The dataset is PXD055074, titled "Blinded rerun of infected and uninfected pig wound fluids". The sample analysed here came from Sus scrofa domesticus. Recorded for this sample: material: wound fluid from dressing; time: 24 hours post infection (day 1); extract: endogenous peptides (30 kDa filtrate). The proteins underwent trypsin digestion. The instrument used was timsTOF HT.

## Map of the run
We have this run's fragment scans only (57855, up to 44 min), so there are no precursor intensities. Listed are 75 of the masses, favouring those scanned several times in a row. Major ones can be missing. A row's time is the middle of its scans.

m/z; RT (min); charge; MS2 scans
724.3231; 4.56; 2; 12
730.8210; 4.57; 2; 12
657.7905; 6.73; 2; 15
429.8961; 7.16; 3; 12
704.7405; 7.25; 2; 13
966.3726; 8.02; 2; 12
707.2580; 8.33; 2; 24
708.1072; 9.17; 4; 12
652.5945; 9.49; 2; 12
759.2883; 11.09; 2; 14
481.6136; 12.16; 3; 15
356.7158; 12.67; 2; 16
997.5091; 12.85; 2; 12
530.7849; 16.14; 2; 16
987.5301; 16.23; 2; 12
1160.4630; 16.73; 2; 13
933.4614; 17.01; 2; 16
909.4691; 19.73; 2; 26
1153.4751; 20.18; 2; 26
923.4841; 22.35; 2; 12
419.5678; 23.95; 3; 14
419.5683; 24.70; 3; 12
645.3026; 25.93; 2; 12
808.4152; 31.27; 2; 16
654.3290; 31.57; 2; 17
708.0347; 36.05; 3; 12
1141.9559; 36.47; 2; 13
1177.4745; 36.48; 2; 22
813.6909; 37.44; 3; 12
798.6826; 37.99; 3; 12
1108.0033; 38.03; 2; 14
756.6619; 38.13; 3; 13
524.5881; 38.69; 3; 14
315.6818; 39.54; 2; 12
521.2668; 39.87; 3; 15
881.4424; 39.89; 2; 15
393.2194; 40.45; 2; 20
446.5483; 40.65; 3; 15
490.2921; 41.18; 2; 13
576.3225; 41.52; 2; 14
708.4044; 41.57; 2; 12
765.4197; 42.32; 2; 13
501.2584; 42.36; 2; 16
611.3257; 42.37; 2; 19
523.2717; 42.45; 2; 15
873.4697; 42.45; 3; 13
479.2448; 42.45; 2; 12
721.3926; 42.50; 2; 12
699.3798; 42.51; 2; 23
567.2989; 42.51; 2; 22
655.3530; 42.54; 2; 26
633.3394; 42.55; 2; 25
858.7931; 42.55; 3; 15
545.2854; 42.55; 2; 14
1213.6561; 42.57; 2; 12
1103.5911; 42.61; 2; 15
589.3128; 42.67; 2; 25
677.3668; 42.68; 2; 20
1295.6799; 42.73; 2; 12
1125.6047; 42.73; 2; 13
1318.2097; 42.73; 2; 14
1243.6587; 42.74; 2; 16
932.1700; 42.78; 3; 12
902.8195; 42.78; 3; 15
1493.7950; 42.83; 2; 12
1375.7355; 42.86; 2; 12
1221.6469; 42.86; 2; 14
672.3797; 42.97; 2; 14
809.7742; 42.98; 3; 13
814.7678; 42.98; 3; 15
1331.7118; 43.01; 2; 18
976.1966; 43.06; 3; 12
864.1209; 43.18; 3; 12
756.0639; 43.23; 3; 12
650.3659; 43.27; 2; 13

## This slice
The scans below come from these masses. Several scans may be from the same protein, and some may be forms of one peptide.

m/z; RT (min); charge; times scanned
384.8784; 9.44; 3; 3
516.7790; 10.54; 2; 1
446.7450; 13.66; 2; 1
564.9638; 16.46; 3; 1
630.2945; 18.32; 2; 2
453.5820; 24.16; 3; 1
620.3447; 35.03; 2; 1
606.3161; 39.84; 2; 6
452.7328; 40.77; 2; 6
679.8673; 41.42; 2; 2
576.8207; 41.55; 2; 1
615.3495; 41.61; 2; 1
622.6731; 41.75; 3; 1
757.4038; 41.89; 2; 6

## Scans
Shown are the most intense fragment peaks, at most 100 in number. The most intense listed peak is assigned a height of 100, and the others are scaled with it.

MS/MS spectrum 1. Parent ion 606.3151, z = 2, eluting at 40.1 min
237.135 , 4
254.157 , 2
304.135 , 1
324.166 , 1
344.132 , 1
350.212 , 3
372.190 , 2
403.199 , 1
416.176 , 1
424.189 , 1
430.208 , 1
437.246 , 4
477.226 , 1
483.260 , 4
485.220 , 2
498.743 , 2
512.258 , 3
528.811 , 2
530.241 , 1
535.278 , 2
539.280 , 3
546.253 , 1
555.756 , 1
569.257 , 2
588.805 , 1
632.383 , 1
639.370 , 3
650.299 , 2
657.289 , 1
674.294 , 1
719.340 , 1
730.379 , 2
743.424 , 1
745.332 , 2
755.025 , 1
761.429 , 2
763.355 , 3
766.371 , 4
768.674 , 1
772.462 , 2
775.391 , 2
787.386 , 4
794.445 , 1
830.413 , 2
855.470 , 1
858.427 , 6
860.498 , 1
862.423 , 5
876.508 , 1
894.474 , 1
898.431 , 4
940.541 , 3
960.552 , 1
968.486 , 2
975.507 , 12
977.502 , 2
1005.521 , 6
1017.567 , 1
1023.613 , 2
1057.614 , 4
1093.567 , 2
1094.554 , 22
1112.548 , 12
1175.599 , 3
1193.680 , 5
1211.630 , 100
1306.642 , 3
Peak annotations: 775.391 [y7], 862.423 [y8], 975.507 [y9], 1112.548 [y10], 237.135 [b2], 350.212 [b3], 437.246 [b4], 766.371 [b7], 894.474 [b8], 512.258 [b9²⁺], 1094.554 [b10], 1211.630 [precursor]
What it could be: {"VHLSAEEKEAV": "very high"}
Protein: Hemoglobin subunit beta (HBB, P02067) (or a close relative)

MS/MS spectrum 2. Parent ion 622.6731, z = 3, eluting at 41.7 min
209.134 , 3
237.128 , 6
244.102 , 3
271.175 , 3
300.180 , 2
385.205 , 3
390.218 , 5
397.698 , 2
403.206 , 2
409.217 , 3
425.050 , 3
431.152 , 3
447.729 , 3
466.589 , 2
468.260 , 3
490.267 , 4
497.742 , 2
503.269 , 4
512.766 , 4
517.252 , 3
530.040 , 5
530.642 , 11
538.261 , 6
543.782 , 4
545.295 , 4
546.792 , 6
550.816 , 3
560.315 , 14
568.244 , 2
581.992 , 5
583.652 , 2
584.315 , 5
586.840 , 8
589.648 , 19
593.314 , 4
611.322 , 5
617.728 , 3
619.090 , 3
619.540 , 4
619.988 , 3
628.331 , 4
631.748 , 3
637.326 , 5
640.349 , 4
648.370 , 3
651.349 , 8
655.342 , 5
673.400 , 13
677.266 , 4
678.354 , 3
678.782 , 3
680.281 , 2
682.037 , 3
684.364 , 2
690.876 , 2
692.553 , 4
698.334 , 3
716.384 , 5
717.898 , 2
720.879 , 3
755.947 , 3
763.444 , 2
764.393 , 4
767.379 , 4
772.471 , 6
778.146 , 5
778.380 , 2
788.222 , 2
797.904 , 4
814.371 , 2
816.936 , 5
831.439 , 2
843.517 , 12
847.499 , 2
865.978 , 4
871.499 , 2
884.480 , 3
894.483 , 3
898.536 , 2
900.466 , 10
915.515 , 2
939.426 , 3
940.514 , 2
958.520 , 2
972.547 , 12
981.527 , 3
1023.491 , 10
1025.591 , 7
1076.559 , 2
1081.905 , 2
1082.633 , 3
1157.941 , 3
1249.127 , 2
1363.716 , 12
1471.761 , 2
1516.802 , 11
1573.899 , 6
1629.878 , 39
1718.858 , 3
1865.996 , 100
Against scan 1, this peptide measures about 654.38 Da heavier. The peaks in common include that scan's b8. Moved by the same mass: that scan's y8 to 1516.802 (y14 here), y9 to 1629.878 (y15 here).
Peak annotations: 390.218 [y3], 560.315 [y5], 673.400 [y6], 772.471 [y7], 843.517 [y8], 972.547 [y9], 550.816 [y10²⁺], 1516.802 [y14], 1629.878 [y15], 589.648 [y16³⁺], 637.326 [b6], 894.483 [b8], 447.729 [b8²⁺], 1023.491 [b9], 1363.716 [b13], 1082.633 [y10-H2O], 1865.996 [precursor], 409.217 [int HLSA]
What it could be: {"VHLSAEEKEAVLGLWGK": "very high"}
Protein: Hemoglobin subunit beta (HBB, P02067) (or a close relative)

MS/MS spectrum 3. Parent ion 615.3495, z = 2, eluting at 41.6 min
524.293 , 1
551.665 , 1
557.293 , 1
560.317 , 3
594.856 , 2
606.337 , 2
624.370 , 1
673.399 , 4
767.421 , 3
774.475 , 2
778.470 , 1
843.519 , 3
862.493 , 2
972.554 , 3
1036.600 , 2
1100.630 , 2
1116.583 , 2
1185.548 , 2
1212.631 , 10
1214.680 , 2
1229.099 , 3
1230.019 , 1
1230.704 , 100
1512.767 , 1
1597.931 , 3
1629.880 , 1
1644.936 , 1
Compared with scan 2, this peptide measures about 636.31 Da lighter. Shared peaks include scan 2's y5, y6, y8 and y9.
Peak annotations: 560.317 [y5], 673.399 [y6], 843.519 [y8], 972.554 [y9], 1100.630 [y10], 557.293 [b5], 606.337 [precursor-H2O²⁺]
What it could be: {"EKEAVLGLWGK": "high"}
Protein: Hemoglobin subunit beta (HBB, P02067) (or a close relative)

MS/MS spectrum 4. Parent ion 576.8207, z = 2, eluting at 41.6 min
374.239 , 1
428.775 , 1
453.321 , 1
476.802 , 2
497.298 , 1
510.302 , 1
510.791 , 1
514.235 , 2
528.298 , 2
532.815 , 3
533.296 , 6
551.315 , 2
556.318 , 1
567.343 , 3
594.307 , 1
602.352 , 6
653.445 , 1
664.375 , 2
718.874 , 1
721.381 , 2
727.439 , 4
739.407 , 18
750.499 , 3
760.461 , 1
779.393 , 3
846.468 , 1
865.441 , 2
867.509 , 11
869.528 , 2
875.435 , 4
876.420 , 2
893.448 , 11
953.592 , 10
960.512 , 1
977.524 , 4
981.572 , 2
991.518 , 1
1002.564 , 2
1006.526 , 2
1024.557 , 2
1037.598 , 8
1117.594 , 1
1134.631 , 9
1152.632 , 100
Peak annotations: 374.239 [y3], 602.352 [y5], 739.407 [y6], 867.509 [y7], 1037.598 [y9], 664.375 [b6], 779.393 [b7], 893.448 [b8], 1006.526 [b9], 510.302 [y9-H2O²⁺], 510.791 [y9-NH3²⁺], 875.435 [b8-H2O], 876.420 [b8-NH3], 1152.632 [precursor]
What it could be: {"DGLKHLDNLK": "very high"}
Protein: Hemoglobin subunit beta (HBB, P02067) (or a close relative)

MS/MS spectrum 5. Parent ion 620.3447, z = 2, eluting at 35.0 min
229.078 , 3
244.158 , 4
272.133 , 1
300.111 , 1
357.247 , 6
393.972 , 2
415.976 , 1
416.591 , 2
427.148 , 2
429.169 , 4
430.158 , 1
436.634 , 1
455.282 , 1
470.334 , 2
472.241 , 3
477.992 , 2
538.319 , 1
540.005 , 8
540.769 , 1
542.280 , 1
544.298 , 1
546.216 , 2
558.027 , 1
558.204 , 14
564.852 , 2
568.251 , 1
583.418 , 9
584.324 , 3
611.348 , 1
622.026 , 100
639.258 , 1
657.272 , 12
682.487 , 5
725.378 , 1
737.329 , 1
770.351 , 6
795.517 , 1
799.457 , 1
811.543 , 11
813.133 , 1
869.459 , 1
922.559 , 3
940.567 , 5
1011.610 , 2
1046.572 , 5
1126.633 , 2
Peak annotations: 357.247 [y3], 470.334 [y4], 583.418 [y5], 682.487 [y6], 940.567 [y8], 1011.610 [y9], 1126.633 [y10], 229.078 [b2], 558.204 [b5], 657.272 [b6], 770.351 [b7], 922.559 [y8-H2O], 639.258 [b6-H2O], 611.348 [precursor-H2O²⁺]
What it could be: {"[+42.0106]-ADAEEVLILPK": "very high"}
Protein: H/ACA ribonucleoprotein complex subunit DKC1 (DKC1, A0A4X1T866)

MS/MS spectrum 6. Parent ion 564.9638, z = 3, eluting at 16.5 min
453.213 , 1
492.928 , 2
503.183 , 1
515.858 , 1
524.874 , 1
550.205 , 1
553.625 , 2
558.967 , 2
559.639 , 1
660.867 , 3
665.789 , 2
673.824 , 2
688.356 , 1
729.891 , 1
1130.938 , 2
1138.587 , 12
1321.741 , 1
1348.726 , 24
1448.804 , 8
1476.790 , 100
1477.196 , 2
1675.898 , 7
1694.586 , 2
Peak annotations: none
What it could be: unassigned

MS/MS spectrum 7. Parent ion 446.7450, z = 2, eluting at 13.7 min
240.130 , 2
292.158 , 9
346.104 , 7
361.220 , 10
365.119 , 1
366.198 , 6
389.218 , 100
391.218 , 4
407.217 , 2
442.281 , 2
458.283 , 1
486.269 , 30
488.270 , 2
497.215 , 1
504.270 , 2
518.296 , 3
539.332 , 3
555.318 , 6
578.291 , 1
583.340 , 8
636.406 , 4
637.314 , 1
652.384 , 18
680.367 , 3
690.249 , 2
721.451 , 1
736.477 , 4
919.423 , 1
Peak annotations: none
What it could be: none found

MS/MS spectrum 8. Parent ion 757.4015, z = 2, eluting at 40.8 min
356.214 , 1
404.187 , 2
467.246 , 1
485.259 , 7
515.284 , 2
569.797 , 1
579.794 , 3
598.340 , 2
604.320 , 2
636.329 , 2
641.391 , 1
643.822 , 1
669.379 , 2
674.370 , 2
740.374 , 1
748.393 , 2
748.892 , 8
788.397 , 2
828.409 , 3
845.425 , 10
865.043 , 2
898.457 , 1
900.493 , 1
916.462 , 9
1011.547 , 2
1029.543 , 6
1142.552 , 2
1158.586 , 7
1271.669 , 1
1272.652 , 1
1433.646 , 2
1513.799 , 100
Peak annotations: 674.370 [y6], 788.397 [y7], 845.425 [y8], 916.462 [y9], 1029.543 [y10], 515.284 [y10²⁺], 1158.586 [y11], 579.794 [y11²⁺], 1271.669 [y12], 636.329 [y12²⁺], 356.214 [b3], 485.259 [b4], 598.340 [b5], 669.379 [b6], 828.409 [y8-NH3], 898.457 [y9-H2O], 1011.547 [y10-H2O], 467.246 [b4-H2O], 748.393 [precursor-H2O²⁺], 748.892 [precursor-NH3²⁺], 1513.799 [precursor]
What it could be: {"EILELAGNAARDNK": "very high"}
Protein: Histone H2A (A0A8D1SB88)

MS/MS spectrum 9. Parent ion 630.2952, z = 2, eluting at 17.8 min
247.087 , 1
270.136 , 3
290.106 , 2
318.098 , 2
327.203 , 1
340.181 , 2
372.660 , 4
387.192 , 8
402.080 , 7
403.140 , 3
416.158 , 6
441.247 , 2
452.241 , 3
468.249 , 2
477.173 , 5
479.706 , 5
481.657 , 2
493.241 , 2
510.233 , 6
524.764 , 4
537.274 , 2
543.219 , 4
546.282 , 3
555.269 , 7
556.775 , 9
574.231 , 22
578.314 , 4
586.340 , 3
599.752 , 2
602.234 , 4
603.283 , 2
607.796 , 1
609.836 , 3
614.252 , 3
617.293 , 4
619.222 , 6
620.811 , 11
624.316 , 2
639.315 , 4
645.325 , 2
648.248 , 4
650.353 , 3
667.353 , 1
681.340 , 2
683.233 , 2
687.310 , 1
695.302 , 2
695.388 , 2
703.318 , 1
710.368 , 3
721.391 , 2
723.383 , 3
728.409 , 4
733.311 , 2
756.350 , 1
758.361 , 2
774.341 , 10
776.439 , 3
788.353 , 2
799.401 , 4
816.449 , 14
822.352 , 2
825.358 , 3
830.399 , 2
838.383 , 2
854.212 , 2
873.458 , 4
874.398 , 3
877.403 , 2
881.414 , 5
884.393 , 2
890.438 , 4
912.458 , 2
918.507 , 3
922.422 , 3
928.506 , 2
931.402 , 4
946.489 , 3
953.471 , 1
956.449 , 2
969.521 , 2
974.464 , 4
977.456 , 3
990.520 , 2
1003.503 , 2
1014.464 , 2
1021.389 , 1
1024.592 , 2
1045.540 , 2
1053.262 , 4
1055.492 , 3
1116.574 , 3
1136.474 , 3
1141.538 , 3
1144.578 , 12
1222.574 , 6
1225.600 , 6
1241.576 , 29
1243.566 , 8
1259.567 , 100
Peak annotations: 477.173 [y4], 574.231 [y5], 687.310 [y6], 774.341 [y7], 974.464 [y9], 537.274 [y10²⁺], 387.192 [b4], 510.233 [y5-CH4SO], 956.449 [y9-H2O], 556.775 [y11-H2O²⁺], 468.249 [b5-H2O], 555.269 [b6-H2O]
What it could be: {"EGVTVSLPHSSM[+15.9949]": "moderate", "EGVTVSLPH[+15.9949]SSM": "very low", "EGVTVSLP[+15.9949]HSSM": "very low"}
Positional isomers that this scan does not fully resolve.
Protein: Thiol proteinase inhibitor (KNG1, A0A8D1R1V5)

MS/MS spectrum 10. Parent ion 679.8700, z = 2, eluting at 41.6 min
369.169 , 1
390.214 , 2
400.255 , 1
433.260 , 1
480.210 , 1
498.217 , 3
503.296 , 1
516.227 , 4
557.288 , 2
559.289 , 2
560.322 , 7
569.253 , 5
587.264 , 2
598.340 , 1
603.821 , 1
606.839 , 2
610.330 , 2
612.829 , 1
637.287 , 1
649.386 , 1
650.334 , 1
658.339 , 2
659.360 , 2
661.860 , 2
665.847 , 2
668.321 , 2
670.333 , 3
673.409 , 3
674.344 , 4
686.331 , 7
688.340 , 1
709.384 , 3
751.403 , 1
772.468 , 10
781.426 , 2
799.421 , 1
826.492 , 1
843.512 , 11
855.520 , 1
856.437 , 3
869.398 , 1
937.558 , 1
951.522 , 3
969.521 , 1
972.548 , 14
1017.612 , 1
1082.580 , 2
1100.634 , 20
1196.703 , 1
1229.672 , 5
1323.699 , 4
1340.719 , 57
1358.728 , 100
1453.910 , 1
Against scan 3, this peptide measures about 129.04 Da heavier. The peaks in common include scan 3's y5, y6, y8, y9 and y10. Moved by the same mass: that scan's b5 to 686.331 (b6 here).
Peak annotations: 390.214 [y3], 503.296 [y4], 560.322 [y5], 673.409 [y6], 772.468 [y7], 843.512 [y8], 972.548 [y9], 1100.634 [y10], 1229.672 [y11], 516.227 [b4], 587.264 [b5], 686.331 [b6], 799.421 [b7], 856.437 [b8], 969.521 [b9], 606.839 [y11-NH3²⁺], 498.217 [b4-H2O], 569.253 [b5-H2O], 668.321 [b6-H2O], 951.522 [b9-H2O], 658.339 [a6], 1358.728 [precursor]
What it could be: {"EEKEAVLGLWGK": "very high"}
Protein: Hemoglobin subunit beta (HBB, P02067) (or a close relative)

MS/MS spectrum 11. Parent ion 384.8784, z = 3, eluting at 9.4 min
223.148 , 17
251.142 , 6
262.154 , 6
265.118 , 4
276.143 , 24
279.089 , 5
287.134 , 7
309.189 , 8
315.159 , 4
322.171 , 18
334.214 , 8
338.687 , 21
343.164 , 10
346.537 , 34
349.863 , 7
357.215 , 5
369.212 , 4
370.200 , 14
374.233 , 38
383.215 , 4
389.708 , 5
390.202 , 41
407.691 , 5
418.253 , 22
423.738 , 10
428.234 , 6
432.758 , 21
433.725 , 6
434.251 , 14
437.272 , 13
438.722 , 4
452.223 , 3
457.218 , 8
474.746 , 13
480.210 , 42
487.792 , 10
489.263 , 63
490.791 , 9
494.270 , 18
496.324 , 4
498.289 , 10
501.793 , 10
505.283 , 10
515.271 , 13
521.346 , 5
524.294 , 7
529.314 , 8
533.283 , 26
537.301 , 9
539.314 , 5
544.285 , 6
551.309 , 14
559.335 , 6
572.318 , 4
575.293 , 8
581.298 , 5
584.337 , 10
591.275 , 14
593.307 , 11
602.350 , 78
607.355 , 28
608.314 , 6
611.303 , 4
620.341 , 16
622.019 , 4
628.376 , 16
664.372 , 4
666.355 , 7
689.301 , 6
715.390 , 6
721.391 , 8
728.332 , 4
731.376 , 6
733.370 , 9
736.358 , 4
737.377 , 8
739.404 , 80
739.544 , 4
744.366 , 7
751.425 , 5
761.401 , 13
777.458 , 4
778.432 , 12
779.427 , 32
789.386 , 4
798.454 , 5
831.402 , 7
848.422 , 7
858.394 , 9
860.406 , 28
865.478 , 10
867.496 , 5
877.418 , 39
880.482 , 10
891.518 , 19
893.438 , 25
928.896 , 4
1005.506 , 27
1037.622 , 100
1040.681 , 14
The same neutral mass as scan 4, in a different charge state, but 32 min earlier. The peaks in common include scan 4's b6, b8, y3, y5, y6 and y7.
Peak annotations: 374.233 [y3], 489.263 [y4], 602.350 [y5], 739.404 [y6], 370.200 [y6²⁺], 867.496 [y7], 434.251 [y7²⁺], 490.791 [y8²⁺], 346.537 [y9³⁺], 276.143 [b5²⁺], 664.372 [b6], 390.202 [b7²⁺], 893.438 [b8], 357.215 [y3-NH3], 584.337 [y5-H2O], 721.391 [y6-H2O], 533.283 [b5-H2O], 494.270 [int KHLD]
What it could be: {"DGLKHLDNLK": "very high"}
Protein: Hemoglobin subunit beta (HBB, P02067) (or a close relative)

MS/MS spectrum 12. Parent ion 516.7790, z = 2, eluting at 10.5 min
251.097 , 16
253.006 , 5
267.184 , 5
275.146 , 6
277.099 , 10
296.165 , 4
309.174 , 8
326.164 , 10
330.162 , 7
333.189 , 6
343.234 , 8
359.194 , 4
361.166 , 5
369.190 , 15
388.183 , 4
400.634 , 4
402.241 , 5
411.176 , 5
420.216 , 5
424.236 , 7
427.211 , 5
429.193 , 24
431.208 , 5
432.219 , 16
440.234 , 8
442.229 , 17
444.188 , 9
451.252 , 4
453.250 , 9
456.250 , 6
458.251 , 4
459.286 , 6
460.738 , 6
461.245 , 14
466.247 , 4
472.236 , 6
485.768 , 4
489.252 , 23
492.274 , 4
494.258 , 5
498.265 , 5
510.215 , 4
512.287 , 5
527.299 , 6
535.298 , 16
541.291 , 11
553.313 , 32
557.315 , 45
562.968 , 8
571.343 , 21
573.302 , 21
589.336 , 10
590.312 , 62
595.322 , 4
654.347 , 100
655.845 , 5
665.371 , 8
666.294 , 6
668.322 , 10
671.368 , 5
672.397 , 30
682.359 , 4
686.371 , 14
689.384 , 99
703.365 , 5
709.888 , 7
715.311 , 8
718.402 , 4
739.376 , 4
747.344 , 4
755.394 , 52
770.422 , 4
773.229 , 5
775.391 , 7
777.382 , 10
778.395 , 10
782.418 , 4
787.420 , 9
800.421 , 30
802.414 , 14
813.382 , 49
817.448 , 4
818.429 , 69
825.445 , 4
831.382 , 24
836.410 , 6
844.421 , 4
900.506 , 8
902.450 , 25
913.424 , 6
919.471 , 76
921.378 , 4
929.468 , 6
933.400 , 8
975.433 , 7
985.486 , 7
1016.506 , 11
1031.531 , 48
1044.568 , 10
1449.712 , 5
Peak annotations: 361.166 [y3], 590.312 [y5], 689.384 [y6], 818.429 [y7], 919.471 [y8], 672.397 [b6], 900.506 [b8], 472.236 [y4-NH3], 671.368 [y6-H2O], 800.421 [y7-H2O], 902.450 [y8-NH3], 343.234 [int TKI]
What it could be: {"ITEVTKIDN": "very high"}
Protein: Thiol proteinase inhibitor (KNG1, A0A8D1R1V5)

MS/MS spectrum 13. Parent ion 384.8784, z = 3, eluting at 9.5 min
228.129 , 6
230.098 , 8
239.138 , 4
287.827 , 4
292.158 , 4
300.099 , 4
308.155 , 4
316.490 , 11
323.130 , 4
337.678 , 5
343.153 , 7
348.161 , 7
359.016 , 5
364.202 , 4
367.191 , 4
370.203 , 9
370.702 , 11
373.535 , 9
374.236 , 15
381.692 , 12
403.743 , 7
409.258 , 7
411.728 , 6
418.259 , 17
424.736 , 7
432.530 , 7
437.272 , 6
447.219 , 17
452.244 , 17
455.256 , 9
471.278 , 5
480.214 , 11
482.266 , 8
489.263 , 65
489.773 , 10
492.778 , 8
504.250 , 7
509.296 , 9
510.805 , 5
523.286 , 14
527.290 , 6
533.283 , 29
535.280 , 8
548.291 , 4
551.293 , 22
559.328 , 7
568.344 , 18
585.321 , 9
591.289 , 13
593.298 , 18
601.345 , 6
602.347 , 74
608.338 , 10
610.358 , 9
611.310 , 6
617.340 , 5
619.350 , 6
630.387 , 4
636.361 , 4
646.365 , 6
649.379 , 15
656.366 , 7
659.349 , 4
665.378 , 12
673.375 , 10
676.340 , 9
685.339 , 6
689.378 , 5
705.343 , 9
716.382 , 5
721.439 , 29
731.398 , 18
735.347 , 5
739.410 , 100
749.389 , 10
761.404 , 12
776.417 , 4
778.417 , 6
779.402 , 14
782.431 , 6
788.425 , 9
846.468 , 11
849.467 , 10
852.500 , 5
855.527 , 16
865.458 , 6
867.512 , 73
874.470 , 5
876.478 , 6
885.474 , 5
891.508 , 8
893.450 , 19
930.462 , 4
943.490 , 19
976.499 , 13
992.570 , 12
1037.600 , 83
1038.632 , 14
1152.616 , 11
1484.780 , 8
The same precursor as scan 11 and at about the same time. Recurring here: that scan's b8, y3, y4, y5, y6, y6²⁺ and y7.
Peak annotations: 374.236 [y3], 489.263 [y4], 602.347 [y5], 739.410 [y6], 370.203 [y6²⁺], 867.512 [y7], 1037.600 [y9], 551.293 [b5], 779.402 [b7], 893.450 [b8], 447.219 [b8²⁺], 585.321 [y5-NH3], 510.805 [y9-NH3²⁺], 533.283 [b5-H2O], 646.365 [b6-H2O], 761.404 [b7-H2O], 381.692 [b7-NH3²⁺], 480.214 [int HLDN]
What it could be: {"DGLKHLDNLK": "very high"}
Protein: Hemoglobin subunit beta (HBB, P02067) (or a close relative)

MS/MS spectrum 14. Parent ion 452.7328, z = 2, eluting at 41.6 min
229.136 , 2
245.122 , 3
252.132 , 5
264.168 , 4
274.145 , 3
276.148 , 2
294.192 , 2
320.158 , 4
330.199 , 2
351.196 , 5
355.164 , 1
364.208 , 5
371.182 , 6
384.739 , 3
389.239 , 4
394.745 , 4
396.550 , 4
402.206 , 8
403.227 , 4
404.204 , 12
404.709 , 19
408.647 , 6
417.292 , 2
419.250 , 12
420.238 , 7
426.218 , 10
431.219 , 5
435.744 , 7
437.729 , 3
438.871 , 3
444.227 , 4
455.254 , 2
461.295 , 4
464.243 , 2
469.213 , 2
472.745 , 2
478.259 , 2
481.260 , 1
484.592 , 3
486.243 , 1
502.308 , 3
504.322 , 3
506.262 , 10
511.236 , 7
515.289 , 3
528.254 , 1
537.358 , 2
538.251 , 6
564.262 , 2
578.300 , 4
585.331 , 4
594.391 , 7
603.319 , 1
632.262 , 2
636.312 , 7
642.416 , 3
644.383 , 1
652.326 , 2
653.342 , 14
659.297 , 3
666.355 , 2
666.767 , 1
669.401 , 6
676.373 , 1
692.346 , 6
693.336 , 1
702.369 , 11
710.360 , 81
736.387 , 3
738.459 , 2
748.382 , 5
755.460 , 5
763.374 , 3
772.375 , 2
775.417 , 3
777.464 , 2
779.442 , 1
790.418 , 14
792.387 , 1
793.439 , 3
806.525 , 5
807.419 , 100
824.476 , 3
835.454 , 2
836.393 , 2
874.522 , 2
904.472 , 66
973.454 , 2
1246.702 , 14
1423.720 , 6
Peak annotations: 653.342 [y5], 710.360 [y6], 807.419 [y7], 404.204 [y7²⁺], 252.132 [b3], 486.243 [b5], 402.206 [y3-NH3], 245.122 [y4-NH3²⁺], 636.312 [y5-NH3], 692.346 [y6-H2O], 693.336 [y6-NH3], 444.227 [precursor-NH3²⁺], 904.472 [precursor]
What it could be: {"PPGFSPFR": "high"}
Protein: Thiol proteinase inhibitor (KNG1, A0A8D1R1V5)

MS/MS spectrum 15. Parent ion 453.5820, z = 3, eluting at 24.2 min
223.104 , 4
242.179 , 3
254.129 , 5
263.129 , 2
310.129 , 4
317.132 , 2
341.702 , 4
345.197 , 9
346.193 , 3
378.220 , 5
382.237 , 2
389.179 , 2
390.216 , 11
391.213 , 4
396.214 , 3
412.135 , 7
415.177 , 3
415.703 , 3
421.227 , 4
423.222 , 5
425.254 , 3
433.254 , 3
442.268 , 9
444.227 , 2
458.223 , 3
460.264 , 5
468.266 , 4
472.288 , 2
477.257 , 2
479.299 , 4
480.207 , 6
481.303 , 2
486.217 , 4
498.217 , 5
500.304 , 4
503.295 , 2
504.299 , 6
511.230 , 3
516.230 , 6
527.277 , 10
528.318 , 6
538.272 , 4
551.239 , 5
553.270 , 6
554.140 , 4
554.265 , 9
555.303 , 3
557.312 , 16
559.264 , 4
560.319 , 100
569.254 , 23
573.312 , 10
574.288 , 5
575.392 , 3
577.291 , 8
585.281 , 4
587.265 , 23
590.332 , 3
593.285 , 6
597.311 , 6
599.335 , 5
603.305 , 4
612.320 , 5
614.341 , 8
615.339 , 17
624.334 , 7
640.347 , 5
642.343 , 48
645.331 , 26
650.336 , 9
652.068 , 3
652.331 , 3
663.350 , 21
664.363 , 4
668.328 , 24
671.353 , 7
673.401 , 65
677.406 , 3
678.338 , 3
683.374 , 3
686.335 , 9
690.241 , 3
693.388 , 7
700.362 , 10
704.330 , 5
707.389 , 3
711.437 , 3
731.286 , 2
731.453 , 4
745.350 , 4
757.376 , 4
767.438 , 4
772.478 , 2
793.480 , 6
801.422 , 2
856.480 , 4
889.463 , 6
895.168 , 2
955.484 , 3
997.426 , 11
Same neutral mass as scan 10, in a different charge state, but 17 min earlier. Shared peaks include that scan's b4, b5, b6, y3, y4, y5, y6 and y7.
Peak annotations: 390.216 [y3], 503.295 [y4], 560.319 [y5], 673.401 [y6], 772.478 [y7], 615.339 [y11²⁺], 516.230 [b4], 587.265 [b5], 686.335 [b6], 378.220 [y7-NH3²⁺], 498.217 [b4-H2O], 569.254 [b5-H2O], 668.328 [b6-H2O], 391.213 [b7-H2O²⁺], 458.223 [int EKEA]
What it could be: {"EEKEAVLGLWGK": "very high"}
Protein: Hemoglobin subunit beta (HBB, P02067) (or a close relative)

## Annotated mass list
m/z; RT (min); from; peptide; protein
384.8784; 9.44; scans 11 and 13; DGLKHLDNLK; HBB (or a close relative)
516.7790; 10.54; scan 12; ITEVTKIDN; KNG1
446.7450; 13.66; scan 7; unlabelled; -
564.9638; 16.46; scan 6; unlabelled; -
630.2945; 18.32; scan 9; EGVTVSLPHSSM[+15.9949] (site uncertain); KNG1
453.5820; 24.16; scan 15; EEKEAVLGLWGK; HBB (or a close relative)
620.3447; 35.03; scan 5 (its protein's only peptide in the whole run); [+42.0106]-ADAEEVLILPK; DKC1 (rests on one peptide)
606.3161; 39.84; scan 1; VHLSAEEKEAV; HBB (or a close relative)
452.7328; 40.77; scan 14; PPGFSPFR; KNG1
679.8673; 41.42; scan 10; EEKEAVLGLWGK; HBB (or a close relative)
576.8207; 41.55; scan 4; DGLKHLDNLK; HBB (or a close relative)
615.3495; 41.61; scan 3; EKEAVLGLWGK; HBB (or a close relative)
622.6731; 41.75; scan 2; VHLSAEEKEAVLGLWGK; HBB (or a close relative)
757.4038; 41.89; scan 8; EILELAGNAARDNK; Histone H2A (A0A8D1SB88)

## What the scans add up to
- Scans 1, 2, 3, 4, 10, 11, 13 and 15: 5 peptides of Hemoglobin subunit beta (HBB, P02067). These scans cover residues 2-18 and 74-83 of its 147 residues.
- Scans 9, 12 and 14: 3 peptides of Thiol proteinase inhibitor (KNG1, A0A8D1R1V5). These scans cover residues 59-67, 382-389 and 398-409 of its 632 residues.